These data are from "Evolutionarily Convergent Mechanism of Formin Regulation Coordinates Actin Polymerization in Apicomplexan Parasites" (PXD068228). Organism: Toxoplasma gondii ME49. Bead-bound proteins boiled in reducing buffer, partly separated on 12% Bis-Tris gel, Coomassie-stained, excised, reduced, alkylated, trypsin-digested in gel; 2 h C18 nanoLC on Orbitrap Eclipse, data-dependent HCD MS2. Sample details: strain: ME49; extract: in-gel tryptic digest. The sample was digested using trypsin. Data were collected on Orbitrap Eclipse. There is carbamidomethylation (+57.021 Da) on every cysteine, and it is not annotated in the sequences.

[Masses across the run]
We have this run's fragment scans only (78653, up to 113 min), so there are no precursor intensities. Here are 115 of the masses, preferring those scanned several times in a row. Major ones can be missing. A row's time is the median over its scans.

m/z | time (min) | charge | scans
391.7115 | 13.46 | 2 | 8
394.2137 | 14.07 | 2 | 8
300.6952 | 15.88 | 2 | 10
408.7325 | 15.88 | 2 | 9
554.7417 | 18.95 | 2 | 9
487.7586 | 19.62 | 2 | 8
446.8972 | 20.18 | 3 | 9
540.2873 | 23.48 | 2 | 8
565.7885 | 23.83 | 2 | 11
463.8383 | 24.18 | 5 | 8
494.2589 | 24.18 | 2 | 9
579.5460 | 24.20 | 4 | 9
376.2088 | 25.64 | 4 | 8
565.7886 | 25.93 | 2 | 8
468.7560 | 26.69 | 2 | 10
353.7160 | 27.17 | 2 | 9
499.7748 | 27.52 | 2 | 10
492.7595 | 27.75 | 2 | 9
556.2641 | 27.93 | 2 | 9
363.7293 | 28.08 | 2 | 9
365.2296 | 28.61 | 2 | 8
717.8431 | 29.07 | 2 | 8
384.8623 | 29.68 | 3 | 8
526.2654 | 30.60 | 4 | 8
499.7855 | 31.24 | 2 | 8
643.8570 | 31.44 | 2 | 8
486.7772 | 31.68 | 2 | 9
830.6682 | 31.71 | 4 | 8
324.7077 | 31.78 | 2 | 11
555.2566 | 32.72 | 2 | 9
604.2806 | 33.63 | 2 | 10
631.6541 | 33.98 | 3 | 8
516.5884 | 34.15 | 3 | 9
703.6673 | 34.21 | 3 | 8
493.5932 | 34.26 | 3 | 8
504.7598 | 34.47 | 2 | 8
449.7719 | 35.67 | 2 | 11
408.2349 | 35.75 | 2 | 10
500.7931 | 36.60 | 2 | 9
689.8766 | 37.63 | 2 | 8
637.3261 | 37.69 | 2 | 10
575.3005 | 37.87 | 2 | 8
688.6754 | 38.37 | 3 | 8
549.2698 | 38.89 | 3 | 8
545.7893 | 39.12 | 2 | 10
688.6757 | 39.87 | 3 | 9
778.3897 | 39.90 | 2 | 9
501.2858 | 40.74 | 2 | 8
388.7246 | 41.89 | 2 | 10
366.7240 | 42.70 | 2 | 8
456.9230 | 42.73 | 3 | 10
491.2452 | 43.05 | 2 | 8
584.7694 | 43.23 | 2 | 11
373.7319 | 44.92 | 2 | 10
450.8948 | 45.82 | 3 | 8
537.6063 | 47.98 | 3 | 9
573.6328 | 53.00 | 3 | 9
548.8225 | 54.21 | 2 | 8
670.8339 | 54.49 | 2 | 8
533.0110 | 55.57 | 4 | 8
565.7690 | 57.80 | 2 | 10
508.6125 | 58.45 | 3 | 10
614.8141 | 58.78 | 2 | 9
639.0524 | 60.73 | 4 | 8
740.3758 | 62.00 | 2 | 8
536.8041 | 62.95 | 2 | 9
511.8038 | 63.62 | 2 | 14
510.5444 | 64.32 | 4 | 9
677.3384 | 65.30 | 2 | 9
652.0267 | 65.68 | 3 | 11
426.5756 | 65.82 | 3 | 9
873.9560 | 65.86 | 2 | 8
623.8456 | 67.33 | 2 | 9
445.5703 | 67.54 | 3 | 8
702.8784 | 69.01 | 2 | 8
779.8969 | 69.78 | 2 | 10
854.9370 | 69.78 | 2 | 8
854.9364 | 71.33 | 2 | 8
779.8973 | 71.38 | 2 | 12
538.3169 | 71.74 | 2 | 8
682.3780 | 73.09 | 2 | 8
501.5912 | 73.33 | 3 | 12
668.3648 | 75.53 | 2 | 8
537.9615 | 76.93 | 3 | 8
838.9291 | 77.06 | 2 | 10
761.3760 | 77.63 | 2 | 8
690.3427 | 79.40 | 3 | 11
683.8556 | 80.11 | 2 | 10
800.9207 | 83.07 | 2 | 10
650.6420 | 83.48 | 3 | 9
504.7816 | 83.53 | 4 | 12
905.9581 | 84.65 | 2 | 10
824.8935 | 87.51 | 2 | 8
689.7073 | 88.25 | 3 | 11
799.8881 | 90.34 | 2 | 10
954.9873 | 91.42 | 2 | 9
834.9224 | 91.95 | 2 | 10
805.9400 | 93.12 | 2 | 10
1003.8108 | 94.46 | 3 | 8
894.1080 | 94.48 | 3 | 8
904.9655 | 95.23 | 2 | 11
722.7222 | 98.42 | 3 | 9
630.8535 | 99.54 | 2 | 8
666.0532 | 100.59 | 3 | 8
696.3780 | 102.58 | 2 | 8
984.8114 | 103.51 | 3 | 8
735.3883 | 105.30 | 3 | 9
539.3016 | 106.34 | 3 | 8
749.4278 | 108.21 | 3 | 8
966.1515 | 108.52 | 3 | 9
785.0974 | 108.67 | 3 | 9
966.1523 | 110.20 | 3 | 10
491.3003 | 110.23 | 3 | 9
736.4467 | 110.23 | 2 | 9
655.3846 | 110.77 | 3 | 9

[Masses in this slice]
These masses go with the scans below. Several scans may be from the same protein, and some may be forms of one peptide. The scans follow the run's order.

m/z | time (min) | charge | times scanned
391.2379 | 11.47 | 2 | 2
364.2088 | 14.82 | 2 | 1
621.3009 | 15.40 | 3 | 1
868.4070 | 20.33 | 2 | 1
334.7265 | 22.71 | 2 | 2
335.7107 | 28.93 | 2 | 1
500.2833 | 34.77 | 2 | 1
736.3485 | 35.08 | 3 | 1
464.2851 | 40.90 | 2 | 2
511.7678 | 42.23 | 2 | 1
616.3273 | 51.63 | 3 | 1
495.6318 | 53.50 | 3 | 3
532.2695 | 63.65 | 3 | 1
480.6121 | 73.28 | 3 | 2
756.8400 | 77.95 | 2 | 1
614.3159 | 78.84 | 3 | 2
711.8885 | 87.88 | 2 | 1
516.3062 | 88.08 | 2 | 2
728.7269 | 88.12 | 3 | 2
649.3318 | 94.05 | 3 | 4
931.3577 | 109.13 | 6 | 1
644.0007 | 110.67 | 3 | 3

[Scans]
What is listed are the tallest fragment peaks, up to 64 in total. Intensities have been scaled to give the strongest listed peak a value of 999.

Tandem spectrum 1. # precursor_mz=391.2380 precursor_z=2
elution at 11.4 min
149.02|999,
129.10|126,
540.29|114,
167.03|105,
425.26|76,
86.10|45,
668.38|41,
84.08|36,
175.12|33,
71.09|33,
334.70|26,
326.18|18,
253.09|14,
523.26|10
Candidate: no confident match

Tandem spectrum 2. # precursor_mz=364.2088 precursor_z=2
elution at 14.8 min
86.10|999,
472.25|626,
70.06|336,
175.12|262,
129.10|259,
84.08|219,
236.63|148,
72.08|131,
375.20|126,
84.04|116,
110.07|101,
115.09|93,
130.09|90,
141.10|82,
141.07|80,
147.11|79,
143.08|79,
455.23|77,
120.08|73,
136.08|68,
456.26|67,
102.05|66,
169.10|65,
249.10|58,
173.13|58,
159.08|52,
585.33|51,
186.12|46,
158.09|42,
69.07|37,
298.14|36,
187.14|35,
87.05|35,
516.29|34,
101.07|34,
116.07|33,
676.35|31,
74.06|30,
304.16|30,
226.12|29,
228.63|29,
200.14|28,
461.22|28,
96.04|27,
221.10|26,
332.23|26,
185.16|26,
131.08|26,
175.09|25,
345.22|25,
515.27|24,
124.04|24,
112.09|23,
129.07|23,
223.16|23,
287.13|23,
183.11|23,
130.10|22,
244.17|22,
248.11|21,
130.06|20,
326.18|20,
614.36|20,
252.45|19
Candidate: AAIPAER
Estimated probability: 85%
From: Hsp70 interacting protein HIP (HIP, S8GK24)
Fragment ions:
70.06: immonium P
84.04: immonium E-H2O
86.10: immonium L/I
102.05: immonium E
112.09: immonium R-NH3
115.09: a2
141.10: int. PA-CO
143.08: b2
158.09: y1-NH3
169.10: int. PA
175.12: y1
236.63: y4 2+
287.13: y2-NH3
298.14: int. PAE
304.16: y2
375.20: y3
455.23: y4-NH3
472.25: y4
585.33: y5

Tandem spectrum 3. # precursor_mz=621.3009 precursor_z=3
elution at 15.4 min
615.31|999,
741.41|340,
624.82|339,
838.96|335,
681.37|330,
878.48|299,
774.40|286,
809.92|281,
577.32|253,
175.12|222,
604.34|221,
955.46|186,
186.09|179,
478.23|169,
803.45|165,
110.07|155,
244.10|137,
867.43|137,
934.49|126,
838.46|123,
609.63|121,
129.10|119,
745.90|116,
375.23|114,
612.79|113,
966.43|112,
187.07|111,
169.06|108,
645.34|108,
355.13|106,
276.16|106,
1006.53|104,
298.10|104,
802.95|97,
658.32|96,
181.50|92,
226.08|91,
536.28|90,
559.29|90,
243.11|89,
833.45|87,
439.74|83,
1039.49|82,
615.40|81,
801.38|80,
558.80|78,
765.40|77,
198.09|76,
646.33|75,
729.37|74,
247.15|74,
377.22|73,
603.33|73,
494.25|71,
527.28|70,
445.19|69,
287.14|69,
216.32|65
Candidate: QDAGEINQQHHNLTTR
Estimated probability: 99%
From: AAA family protein (TGME49_211690, S8GHS9)
Fragment ions:
110.07: immonium H
175.12: y1
187.07: int. DA
226.08: b2-H2O
244.10: b2
287.14: a3
298.10: b3-NH3
355.13: b4-NH3
377.22: y3
439.74: y7 2+
558.80: y9-H2O 2+
559.29: y9-NH3 2+
604.34: y5
615.31: parent-H2O 3+
624.82: y10 2+
681.37: y11 2+
741.41: y6
765.40: y13-H2O 2+
774.40: y13 2+
809.92: y14 2+
867.43: y15 2+
878.48: y7
966.43: b9-H2O
1006.53: y8

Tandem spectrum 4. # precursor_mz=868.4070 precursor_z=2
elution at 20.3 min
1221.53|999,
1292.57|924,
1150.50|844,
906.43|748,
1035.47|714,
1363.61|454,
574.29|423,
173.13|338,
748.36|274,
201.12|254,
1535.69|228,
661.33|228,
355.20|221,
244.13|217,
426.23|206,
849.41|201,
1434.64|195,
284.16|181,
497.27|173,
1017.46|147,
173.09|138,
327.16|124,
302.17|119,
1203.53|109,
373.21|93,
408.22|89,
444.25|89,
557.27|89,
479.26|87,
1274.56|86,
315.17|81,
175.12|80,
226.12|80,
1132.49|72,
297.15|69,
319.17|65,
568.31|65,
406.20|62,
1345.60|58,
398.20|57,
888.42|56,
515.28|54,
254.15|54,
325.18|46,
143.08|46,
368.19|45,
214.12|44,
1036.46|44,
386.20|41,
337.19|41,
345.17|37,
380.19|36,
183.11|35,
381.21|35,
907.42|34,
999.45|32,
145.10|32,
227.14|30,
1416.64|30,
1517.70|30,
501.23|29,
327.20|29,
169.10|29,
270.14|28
Candidate: TVTAAAADEGTSSPASGSR
Estimated probability: 99%
From: AAA family protein (TGME49_211690, S8GHS9)
Fragment ions:
143.08: int. AA
145.10: int. TA-CO
169.10: int. PA
173.09: int. TA
173.13: a2
175.12: y1
183.11: b2-H2O
201.12: b2
214.12: int. AAA
226.12: int. TAA-H2O
244.13: int. TAA
284.16: b3-H2O
302.17: b3
315.17: int. TAAA
319.17: y3
355.20: b4-H2O
373.21: b4
406.20: y4
426.23: b5-H2O
444.25: b5
497.27: b6-H2O
515.28: b6
557.27: y6-NH3
568.31: b7-H2O
574.29: y6
661.33: y7
748.36: y8
849.41: y9
888.42: y10-H2O
906.43: y10
1017.46: y11-H2O
1035.47: y11
1132.49: y12-H2O
1150.50: y12
1203.53: y13-H2O
1221.53: y13
1274.56: y14-H2O
1292.57: y14
1345.60: y15-H2O
1363.61: y15
1416.64: y16-H2O
1434.64: y16
1535.69: y17

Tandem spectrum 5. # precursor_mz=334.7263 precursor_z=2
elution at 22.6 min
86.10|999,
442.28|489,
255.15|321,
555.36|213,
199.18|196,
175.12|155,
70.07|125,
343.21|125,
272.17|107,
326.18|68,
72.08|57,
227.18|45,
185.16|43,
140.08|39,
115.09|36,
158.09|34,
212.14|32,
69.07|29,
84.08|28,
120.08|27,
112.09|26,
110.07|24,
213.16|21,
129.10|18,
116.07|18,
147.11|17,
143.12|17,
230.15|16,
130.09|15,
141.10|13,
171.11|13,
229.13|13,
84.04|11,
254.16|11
Candidate: none found

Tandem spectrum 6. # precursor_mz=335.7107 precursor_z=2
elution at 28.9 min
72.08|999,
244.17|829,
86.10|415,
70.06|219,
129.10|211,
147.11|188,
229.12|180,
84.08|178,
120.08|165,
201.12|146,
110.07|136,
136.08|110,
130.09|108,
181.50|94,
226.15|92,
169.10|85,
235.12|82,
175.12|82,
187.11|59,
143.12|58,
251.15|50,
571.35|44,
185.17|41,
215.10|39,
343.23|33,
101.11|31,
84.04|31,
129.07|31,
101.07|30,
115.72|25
Candidate: unassigned

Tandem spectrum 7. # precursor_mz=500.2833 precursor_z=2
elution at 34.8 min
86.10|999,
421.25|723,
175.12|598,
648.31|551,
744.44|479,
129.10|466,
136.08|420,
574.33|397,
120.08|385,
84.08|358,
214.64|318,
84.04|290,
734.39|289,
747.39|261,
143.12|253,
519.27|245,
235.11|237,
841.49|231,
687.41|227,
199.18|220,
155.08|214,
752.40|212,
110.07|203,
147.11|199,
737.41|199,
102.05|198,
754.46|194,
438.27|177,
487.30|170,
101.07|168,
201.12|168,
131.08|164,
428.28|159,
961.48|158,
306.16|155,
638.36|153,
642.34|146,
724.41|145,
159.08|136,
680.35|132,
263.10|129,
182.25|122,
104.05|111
Candidate: SAPGLSLQAR
Estimated probability: 99%
From: Uncharacterized protein (TGME49_304700, A0A125YQ37)
Fragment ions:
84.04: immonium Q-NH3
86.10: immonium L/I
101.07: immonium Q
131.08: a2
159.08: b2
175.12: y1
421.25: y8 2+
487.30: y4
574.33: y5
687.41: y6
744.44: y7
841.49: y8

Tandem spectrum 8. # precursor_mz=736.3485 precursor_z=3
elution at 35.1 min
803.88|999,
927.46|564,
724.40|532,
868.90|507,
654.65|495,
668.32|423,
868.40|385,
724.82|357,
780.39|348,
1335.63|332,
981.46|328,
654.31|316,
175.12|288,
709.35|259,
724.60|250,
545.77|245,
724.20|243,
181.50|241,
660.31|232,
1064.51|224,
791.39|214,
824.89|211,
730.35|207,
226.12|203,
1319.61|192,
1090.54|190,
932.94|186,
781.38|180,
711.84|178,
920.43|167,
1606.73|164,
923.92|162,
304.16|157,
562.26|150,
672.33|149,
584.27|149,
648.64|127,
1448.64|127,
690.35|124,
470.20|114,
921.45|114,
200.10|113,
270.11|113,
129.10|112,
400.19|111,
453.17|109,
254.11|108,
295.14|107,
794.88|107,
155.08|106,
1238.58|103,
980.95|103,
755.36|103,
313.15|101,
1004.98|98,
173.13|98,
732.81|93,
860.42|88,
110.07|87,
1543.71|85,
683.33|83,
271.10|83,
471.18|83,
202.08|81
Candidate: QASSNLPSSPSSHFASSSSSVR
Estimated probability: 99%
From: Uncharacterized protein (TGME49_304700, A0A125YQ37)
Fragment ions:
110.07: immonium H
175.12: y1
200.10: b2
270.11: b3-NH3
470.20: b5-H2O
471.18: b5-NH3
584.27: b6-NH3
668.32: y13 2+
709.35: y7
711.84: y14 2+
730.35: parent-H2O 3+
755.36: y15 2+
780.39: y8
794.88: y16-H2O 2+
803.88: y16 2+
860.42: y17 2+
923.92: b19 2+
927.46: y9
1064.51: y10
1238.58: y12
1335.63: y13
1606.73: y16
Further peaks fit a co-eluting peptide: ASSPQSSLEGGDGLETKEEER, 3+, precursor 736.01. Ions: y2 304.16, y5 690.35, y6 791.39, y7 920.43, y9 1090.54, y12 1319.61

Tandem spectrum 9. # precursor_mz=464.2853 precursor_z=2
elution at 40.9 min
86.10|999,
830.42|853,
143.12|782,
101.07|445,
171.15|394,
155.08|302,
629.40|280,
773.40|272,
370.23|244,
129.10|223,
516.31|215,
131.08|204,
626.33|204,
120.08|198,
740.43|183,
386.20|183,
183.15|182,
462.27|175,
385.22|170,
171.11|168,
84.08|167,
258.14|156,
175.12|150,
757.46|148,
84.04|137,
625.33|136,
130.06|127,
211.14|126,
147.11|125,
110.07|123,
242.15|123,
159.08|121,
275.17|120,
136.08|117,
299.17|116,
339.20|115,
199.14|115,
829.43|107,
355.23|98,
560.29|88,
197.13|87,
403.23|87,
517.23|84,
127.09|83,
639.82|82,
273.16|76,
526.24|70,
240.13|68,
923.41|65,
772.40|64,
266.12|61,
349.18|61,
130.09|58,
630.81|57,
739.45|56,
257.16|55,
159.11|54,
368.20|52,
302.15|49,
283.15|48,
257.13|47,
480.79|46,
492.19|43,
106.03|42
Candidate: GLQLLQQK
Estimated probability: 99%
From: Casein kinase II subunit beta (TGME49_268810, A0A125YK54)
Fragment ions:
84.04: immonium Q-NH3
84.08: immonium K-NH3
86.10: immonium L/I
101.07: immonium Q
129.10: y1-H2O
130.09: y1-NH3
143.12: a2
147.11: y1
171.11: b2
257.16: y2-H2O
258.14: y2-NH3
275.17: y2
299.17: b3
355.23: int. LQL
385.22: y3-H2O
386.20: y3-NH3
403.23: y3
516.31: y4
629.40: y5
740.43: y6-NH3
757.46: y6

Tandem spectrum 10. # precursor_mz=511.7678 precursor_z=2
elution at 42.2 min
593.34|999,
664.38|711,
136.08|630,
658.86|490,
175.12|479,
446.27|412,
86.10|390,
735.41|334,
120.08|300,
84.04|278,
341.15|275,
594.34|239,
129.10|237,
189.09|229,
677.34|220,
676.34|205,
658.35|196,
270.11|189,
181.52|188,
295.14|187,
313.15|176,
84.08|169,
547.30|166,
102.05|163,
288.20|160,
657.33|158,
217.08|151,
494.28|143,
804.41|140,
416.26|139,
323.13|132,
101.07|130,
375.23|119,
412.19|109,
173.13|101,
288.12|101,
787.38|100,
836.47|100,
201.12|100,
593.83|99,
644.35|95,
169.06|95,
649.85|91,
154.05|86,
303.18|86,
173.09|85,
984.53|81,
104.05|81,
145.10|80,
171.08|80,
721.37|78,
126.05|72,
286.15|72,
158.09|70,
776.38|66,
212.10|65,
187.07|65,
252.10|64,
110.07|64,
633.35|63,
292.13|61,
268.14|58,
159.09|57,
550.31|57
Candidate: EGTAAFASLR
Estimated probability: 99%
From: AAA family protein (TGME49_211690, S8GHS9)
Fragment ions:
84.04: immonium E-H2O
86.10: immonium L/I
102.05: a1
120.08: immonium F
145.10: int. TA-CO
158.09: y1-NH3
169.06: b2-H2O
173.09: int. TA
173.13: int. SL-CO
175.12: y1
187.07: b2
201.12: int. SL
270.11: b3-H2O
288.12: b3
288.20: y2
341.15: b4-H2O
375.23: y3
412.19: b5-H2O
446.27: y4
593.34: y5
664.38: y6
735.41: y7
836.47: y8
Further peaks fit a co-eluting peptide: GKEYSYQEMLQR, 3+, precursor 511.25. Ions: y2 303.18, y3 416.26, y4 547.30, y5 676.34, y6 804.41

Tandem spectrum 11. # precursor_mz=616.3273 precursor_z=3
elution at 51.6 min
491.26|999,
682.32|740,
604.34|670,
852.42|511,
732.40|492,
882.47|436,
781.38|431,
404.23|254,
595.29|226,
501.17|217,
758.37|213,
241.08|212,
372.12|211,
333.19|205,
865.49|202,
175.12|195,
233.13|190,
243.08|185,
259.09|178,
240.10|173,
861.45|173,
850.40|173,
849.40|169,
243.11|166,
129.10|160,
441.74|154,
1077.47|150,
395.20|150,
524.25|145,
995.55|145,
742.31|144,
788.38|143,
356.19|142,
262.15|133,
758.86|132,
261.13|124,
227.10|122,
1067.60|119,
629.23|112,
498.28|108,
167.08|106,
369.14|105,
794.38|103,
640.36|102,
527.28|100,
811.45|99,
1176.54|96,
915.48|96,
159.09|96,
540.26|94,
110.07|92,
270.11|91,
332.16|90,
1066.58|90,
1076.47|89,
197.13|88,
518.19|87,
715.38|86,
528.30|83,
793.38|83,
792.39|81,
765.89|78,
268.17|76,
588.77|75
Candidate: NQIKPTEAIAVSAEGYR
Estimated probability: 99%
From: AAA family protein (TGME49_211690, S8GHS9)
Fragment ions:
175.12: y1
243.11: b2
333.19: b6-NH3 2+
356.19: b3
395.20: y3
441.74: b8 2+
498.28: b9 2+
524.25: y4
595.29: y5
682.32: y6
781.38: y7
852.42: y8
882.47: b8
995.55: b9
1066.58: b10
1067.60: b10 isotope

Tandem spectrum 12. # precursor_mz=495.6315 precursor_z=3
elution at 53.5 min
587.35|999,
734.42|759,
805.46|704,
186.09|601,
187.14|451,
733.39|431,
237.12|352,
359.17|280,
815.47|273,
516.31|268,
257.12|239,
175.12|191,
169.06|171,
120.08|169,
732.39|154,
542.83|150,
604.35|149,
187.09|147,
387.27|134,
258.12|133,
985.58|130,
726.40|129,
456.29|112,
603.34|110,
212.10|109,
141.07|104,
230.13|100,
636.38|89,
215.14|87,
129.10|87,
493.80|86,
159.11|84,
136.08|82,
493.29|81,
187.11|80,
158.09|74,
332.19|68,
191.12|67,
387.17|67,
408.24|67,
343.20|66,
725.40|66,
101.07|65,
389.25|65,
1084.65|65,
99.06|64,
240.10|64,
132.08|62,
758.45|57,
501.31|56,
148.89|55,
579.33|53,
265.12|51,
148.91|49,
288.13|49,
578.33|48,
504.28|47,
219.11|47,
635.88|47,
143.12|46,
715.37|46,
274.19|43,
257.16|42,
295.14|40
Candidate: TLSVVGIGSSKPLAR
Estimated probability: 99%
From: AAA family protein (TGME49_211690, S8GHS9)
Fragment ions:
158.09: y1-NH3
175.12: y1
187.14: a2
215.14: b2
408.24: y8 2+
456.29: y4
493.29: y10 2+
493.80: y10 2+ isotope
542.83: y11 2+
635.88: y13 2+
758.45: y7
815.47: y8
985.58: y10
1084.65: y11
Further peaks fit a co-eluting peptide: ANAFAEIVR, 2+, precursor 495.77. Ions: b2 186.09, b3 257.12, y2 274.19, y3 387.27, y4 516.31, y5 587.35, y6 734.42, y7 805.46

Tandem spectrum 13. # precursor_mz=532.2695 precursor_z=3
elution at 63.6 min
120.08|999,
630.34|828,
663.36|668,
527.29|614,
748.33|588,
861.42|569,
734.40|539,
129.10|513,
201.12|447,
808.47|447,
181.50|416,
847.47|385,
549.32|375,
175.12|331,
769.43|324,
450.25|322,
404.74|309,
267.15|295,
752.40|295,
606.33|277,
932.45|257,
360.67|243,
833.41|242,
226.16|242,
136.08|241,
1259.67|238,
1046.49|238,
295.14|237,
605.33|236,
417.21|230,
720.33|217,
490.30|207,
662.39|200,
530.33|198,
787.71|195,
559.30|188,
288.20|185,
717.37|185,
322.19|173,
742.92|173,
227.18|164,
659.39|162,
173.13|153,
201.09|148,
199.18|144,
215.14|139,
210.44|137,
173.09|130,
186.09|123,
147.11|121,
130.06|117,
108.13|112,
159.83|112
Candidate: AEDREFLANVQFR
Estimated probability: 99%
From: AAA family protein (TGME49_211690, S8GHS9)
Fragment ions:
120.08: immonium F
173.09: a2
175.12: y1
201.09: b2
322.19: y2
450.25: y3
549.32: y4
663.36: y5
717.37: y6-NH3
720.33: a6
734.40: y6
748.33: b6
833.41: a7
847.47: y7
861.42: b7
932.45: b8
1046.49: b9

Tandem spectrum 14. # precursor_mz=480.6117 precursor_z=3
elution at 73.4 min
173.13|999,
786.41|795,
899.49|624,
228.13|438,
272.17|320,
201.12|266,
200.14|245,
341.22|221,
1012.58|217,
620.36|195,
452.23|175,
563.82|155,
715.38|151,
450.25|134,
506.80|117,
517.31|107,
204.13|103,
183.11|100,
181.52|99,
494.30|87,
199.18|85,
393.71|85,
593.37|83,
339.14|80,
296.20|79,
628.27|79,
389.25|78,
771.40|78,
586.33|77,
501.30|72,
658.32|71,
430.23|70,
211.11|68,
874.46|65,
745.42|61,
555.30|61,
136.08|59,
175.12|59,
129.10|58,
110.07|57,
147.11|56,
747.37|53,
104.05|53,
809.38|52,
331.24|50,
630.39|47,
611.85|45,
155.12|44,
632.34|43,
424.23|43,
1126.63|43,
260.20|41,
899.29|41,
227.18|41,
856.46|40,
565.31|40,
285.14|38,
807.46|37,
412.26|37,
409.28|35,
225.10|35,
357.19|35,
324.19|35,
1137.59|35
Candidate: SLLNLLAERPEGK
Estimated probability: 99%
From: AAA family protein (TGME49_211690, S8GHS9)
Fragment ions:
129.10: y1-H2O
147.11: y1
173.13: a2
183.11: b2-H2O
199.18: int. LL-CO
200.14: int. LN-CO
201.12: b2
204.13: y2
227.18: int. LL
228.13: int. LN
296.20: b3-H2O
341.22: int. LLN
357.19: int. AER
393.71: y7 2+
430.23: y4
450.25: y8 2+
506.80: y9 2+
555.30: y10-NH3 2+
563.82: y10 2+
586.33: y5
611.85: y11-NH3 2+
620.36: y11 2+
715.38: y6
786.41: y7
899.49: y8
1012.58: y9
1126.63: y10
Further peaks fit a co-eluting peptide: HSNILEDLQTLR, 3+, precursor 480.26. Ions: y1 175.12, b2 225.10, b3 339.14, y3 389.25, b4 452.23, y4 517.31, b5 565.31, y5 630.39, y6 745.42, b7 809.38, y7 874.46

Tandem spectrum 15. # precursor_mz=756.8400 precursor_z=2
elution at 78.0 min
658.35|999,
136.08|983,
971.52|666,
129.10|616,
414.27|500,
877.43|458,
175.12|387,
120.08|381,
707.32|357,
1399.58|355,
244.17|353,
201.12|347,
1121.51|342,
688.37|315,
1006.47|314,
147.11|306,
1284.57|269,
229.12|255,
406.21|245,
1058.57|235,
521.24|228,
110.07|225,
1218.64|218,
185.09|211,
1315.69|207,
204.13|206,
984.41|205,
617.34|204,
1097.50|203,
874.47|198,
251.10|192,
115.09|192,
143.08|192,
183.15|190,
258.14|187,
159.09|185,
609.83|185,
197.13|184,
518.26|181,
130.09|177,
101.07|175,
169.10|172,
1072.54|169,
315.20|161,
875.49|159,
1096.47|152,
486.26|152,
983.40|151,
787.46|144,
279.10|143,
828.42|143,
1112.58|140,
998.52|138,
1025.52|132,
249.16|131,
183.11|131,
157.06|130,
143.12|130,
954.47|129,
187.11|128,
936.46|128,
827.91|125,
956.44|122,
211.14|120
Candidate: IDYDEGLWDMQK
Estimated probability: 99%
From: Hsp70 interacting protein HIP (HIP, S8GK24)
Fragment ions:
101.07: immonium Q
129.10: y1-H2O
130.09: y1-NH3
136.08: immonium Y
147.11: y1
159.09: immonium W
201.12: a2
229.12: b2
258.14: y2-NH3
406.21: y3
521.24: y4
707.32: y5
877.43: y7
1006.47: y8
1284.57: y10
1399.58: y11

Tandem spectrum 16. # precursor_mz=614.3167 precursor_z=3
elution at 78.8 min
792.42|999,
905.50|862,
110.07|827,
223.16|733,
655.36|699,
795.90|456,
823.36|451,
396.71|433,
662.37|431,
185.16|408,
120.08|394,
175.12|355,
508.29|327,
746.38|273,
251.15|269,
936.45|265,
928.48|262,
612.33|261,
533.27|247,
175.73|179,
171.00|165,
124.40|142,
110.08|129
Candidate: HIVDDENILHFYGIR
Estimated probability: 99%
From: AAA family protein (TGME49_211690, S8GHS9)
Fragment ions:
110.07: immonium H
120.08: immonium F
175.12: y1
223.16: a2
251.15: b2
396.71: y6 2+
508.29: y4
655.36: y5
746.38: y12 2+
792.42: y6
795.90: y13 2+
823.36: b7
905.50: y7
936.45: b8

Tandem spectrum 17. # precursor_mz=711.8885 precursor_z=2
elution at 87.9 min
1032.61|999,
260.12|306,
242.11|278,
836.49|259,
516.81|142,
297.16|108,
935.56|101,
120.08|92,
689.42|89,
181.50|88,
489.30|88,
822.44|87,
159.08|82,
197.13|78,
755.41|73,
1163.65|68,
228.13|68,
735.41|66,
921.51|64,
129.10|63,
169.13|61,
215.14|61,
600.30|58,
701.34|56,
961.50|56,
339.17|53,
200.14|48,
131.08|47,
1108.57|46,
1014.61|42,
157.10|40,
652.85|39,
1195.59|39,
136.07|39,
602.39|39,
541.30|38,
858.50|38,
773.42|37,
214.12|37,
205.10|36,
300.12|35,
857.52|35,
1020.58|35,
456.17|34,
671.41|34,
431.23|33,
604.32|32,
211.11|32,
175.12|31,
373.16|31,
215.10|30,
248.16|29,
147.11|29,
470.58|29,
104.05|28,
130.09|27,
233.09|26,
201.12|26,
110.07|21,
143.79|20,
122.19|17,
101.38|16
Candidate: SATMPVFSLGTALK
Estimated probability: 99%
From: AAA family protein (TGME49_211690, S8GHS9)
Fragment ions:
104.05: immonium M
120.08: immonium F
129.10: y1-H2O
130.09: y1-NH3
131.08: a2
147.11: y1
159.08: b2
169.13: int. PV-CO
197.13: int. PV
201.12: int. SL
233.09: int. TM
242.11: b3-H2O
260.12: b3
373.16: b4-H2O
431.23: int. PVFS
489.30: y5
516.81: y10 2+
602.39: y6
671.41: y7-H2O
689.42: y7
836.49: y8
935.56: y9
1014.61: y10-H2O
1032.61: y10
1163.65: y11

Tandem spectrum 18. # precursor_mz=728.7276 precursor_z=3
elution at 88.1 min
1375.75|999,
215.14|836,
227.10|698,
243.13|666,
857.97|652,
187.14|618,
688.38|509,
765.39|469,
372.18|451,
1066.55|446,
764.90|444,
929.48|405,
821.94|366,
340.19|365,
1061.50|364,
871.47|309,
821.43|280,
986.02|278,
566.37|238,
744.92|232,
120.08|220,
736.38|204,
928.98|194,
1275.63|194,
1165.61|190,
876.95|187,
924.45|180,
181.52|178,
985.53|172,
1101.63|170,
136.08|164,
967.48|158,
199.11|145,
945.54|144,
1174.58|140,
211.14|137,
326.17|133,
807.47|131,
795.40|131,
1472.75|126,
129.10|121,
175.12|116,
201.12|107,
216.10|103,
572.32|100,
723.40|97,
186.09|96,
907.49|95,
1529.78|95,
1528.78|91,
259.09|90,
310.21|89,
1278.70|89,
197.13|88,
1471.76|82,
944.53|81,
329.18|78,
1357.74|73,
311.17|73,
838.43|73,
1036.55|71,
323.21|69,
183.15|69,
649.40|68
Candidate: TLLSQLGPVTLHEYEQVTR
Estimated probability: 99%
From: AAA family protein (TGME49_211690, S8GHS9)
Fragment ions:
136.08: immonium Y
175.12: y1
187.14: a2
197.13: b2-H2O
215.14: b2
310.21: b3-H2O
311.17: int. LSQ-H2O
329.18: int. LSQ
736.38: y12 2+
764.90: y13 2+
765.39: y13 2+ isotope
795.40: y6
821.43: y14 2+
821.94: y14 2+ isotope
876.95: y15-NH3 2+
924.45: y7
928.98: y16 2+
929.48: y16 2+ isotope
985.53: y17 2+
986.02: y17 2+ isotope
1061.50: y8
1174.58: y9
1275.63: y10
1471.76: y12
1528.78: y13
1529.78: y13 isotope

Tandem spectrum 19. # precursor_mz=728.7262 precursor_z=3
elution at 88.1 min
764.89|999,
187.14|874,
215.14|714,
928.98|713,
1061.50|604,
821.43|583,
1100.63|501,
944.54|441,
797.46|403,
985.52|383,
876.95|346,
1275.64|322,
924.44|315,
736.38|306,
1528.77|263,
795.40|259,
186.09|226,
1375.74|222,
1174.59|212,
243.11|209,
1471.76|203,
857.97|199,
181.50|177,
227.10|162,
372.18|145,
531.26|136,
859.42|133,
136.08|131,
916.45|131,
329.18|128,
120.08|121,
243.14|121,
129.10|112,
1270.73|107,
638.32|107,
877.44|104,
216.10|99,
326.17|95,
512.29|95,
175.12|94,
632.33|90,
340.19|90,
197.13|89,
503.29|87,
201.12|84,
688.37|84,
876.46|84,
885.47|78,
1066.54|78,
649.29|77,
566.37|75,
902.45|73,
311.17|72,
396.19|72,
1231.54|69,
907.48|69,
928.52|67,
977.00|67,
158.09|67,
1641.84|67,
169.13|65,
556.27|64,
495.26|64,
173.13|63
Same precursor as scan 18 and at about the same time. Recurring here: scan 18's y10, y12, y12 2+, y13, y13 2+, y14 2+, y16 2+ and y17 2+.
Candidate: TLLSQLGPVTLHEYEQVTR
Estimated probability: 99%
From: AAA family protein (TGME49_211690, S8GHS9)
Fragment ions:
136.08: immonium Y
158.09: y1-NH3
173.13: int. LS-CO
175.12: y1
187.14: a2
197.13: b2-H2O
201.12: int. LS
215.14: b2
216.10: int. SQ
311.17: int. LSQ-H2O
329.18: int. LSQ
503.29: y4
531.26: y8 2+
632.33: y5
638.32: y10 2+
736.38: y12 2+
764.89: y13 2+
795.40: y6
821.43: y14 2+
876.46: y15-H2O 2+
876.95: y15-NH3 2+
885.47: y15 2+
924.44: y7
928.98: y16 2+
977.00: y17-NH3 2+
985.52: y17 2+
1061.50: y8
1174.59: y9
1275.64: y10
1471.76: y12
1528.77: y13
Further peaks fit a co-eluting peptide: NAGLGVFPALGIGNR, 2+, precursor 728.41. Ions: b2 186.09, b3 243.11, b6 512.29, y8 797.46, y9 944.54, y11 1100.63, y13 1270.73

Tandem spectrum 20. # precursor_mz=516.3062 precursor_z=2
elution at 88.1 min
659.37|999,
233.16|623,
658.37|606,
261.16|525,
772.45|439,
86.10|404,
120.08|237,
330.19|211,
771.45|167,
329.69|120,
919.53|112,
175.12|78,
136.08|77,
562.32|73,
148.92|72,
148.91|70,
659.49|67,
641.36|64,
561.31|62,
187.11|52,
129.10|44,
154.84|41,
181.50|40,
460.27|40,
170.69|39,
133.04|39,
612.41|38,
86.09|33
Candidate: LFLPTVWR
Estimated probability: 99%
From: AAA family protein (TGME49_211690, S8GHS9)
Fragment ions:
86.10: immonium L/I
120.08: immonium F
175.12: y1
233.16: a2
261.16: b2
329.69: y5 2+
460.27: y3
561.31: y4
658.37: y5
771.45: y6

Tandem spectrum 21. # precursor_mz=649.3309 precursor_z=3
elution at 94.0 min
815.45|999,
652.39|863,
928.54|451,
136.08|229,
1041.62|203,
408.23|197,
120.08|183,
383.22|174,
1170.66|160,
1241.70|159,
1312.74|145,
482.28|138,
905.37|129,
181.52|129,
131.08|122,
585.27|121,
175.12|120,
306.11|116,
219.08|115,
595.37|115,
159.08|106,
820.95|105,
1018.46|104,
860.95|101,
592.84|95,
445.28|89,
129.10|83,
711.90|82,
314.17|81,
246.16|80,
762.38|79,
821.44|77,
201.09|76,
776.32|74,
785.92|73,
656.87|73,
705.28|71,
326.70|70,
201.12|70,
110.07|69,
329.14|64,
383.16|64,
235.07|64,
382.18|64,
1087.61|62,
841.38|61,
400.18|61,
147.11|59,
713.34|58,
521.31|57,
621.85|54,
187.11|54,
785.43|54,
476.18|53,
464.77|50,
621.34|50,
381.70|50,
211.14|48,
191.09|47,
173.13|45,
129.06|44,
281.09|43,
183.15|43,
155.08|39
Candidate: SAM[+15.9949]AEQAAELLYGLVHAR
Estimated probability: 99%
From: Casein kinase II subunit beta (TGME49_268810, A0A125YK54)
Fragment ions:
110.07: immonium H
131.08: a2
136.08: immonium Y
159.08: b2
175.12: y1
191.09: int. AM[+15.9949]-CO
201.09: int. AE
219.08: int. AM[+15.9949]
246.16: y2
306.11: b3
314.17: int. AEL
326.70: y6 2+
329.14: int. AEQ
383.22: y3
408.23: y7 2+
464.77: y8 2+
476.18: int. M[+15.9949]AEQ
482.28: y4
521.31: y9 2+
595.37: y5
652.39: y6
656.87: y12 2+
705.28: b7
711.90: y13-H2O 2+
776.32: b8
785.43: y14 2+
815.45: y7
820.95: y15 2+
841.38: b9-CH4SO
905.37: b9
928.54: y8
1018.46: b10
1041.62: y9
1170.66: y10
1241.70: y11
1312.74: y12

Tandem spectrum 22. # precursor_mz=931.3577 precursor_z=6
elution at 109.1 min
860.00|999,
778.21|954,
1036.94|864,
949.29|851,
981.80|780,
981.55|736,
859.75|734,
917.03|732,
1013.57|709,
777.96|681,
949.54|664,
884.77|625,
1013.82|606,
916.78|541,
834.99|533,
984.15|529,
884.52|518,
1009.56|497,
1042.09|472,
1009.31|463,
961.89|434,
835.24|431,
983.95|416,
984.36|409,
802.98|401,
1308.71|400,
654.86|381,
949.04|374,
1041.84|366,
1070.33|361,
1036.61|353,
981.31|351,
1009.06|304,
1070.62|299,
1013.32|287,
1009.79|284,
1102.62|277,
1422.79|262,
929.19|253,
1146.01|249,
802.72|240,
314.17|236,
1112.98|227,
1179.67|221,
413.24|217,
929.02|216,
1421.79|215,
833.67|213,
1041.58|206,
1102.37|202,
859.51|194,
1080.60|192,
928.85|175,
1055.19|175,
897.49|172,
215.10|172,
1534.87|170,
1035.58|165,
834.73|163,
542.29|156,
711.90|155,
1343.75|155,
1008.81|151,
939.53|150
Candidate: no confident match

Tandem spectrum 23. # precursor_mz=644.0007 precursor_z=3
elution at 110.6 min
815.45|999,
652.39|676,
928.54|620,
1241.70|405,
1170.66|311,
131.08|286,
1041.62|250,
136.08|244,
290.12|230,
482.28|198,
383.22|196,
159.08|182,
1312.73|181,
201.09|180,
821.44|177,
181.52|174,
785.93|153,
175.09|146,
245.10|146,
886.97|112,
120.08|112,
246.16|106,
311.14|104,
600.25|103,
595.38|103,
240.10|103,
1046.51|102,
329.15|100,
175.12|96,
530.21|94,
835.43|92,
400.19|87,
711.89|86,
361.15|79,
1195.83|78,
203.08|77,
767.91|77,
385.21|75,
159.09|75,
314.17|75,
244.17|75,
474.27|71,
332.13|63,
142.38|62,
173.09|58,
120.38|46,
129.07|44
Compared with scan 21, the neutral mass is about 15.99 Da lighter. Recurring here: that scan's y4, y6, y7, y8, y9, y10, y11 and y12. Moved by the same mass: that scan's b3 to 290.12.
Candidate: SAMAEQAAELLYGLVHAR
Estimated probability: 99%
From: Casein kinase II subunit beta (TGME49_268810, A0A125YK54)
Fragment ions:
131.08: a2
136.08: immonium Y
159.08: b2
173.09: int. AE-CO
175.09: int. AM-CO
175.12: y1
201.09: int. AE
203.08: int. AM
246.16: y2
290.12: b3
311.14: int. AEQ-H2O
314.17: int. AEL
329.15: int. AEQ
332.13: int. MAE
361.15: b4
383.22: y3
385.21: int. AAEL
400.19: int. AEQA
482.28: y4
600.25: b6-H2O
652.39: y6
711.89: y13-H2O 2+
815.45: y7
928.54: y8
1041.62: y9
1170.66: y10
1241.70: y11
1312.73: y12

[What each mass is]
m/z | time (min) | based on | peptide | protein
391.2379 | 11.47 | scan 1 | unlabelled | -
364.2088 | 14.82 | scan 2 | AAIPAER | HIP
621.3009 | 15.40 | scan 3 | QDAGEINQQHHNLTTR | AAA family protein (S8GHS9)
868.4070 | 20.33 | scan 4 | TVTAAAADEGTSSPASGSR | AAA family protein (S8GHS9)
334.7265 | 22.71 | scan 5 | unlabelled | -
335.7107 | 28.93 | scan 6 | unlabelled | -
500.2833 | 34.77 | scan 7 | SAPGLSLQAR | Uncharacterized protein (A0A125YQ37)
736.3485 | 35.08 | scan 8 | QASSNLPSSPSSHFASSSSSVR | Uncharacterized protein (A0A125YQ37)
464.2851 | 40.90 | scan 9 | GLQLLQQK | Casein kinase II subunit beta (A0A125YK54)
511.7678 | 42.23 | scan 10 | EGTAAFASLR | AAA family protein (S8GHS9)
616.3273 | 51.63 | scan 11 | NQIKPTEAIAVSAEGYR | AAA family protein (S8GHS9)
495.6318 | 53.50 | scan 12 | TLSVVGIGSSKPLAR | AAA family protein (S8GHS9)
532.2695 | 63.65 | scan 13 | AEDREFLANVQFR | AAA family protein (S8GHS9)
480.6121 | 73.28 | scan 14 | SLLNLLAERPEGK | AAA family protein (S8GHS9)
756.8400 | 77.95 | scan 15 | IDYDEGLWDMQK | HIP
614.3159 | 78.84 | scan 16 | HIVDDENILHFYGIR | AAA family protein (S8GHS9)
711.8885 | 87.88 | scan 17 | SATMPVFSLGTALK | AAA family protein (S8GHS9)
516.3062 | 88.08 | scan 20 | LFLPTVWR | AAA family protein (S8GHS9)
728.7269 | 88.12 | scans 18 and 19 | TLLSQLGPVTLHEYEQVTR | AAA family protein (S8GHS9)
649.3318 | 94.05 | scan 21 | SAM[+15.9949]AEQAAELLYGLVHAR | Casein kinase II subunit beta (A0A125YK54)
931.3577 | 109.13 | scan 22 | unlabelled | -
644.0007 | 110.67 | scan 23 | SAMAEQAAELLYGLVHAR | Casein kinase II subunit beta (A0A125YK54)

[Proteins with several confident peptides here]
- Scans 2 and 15: 2 peptides of Hsp70 interacting protein HIP (HIP, S8GK24). These scans cover residues 43-49 and 215-226 of its 425 residues.
- Scans 3, 4, 10, 11, 12, 13, 14, 16, 17, 18, 19 and 20: 11 peptides of AAA family protein (TGME49_211690, S8GHS9). These scans cover residues 207-216, 290-304, 377-395, 500-532, 548-562, 589-601, 621-628, 648-666 and 755-781 of its 1538 residues.
- Scans 7 and 8: 2 peptides of Uncharacterized protein (TGME49_304700, A0A125YQ37). These scans cover residues 378-387 and 754-775 of its 1485 residues.
- Scans 9, 21 and 23: 2 peptides of Casein kinase II subunit beta (TGME49_268810, A0A125YK54). These scans cover residues 122-139 and 146-153 of its 315 residues.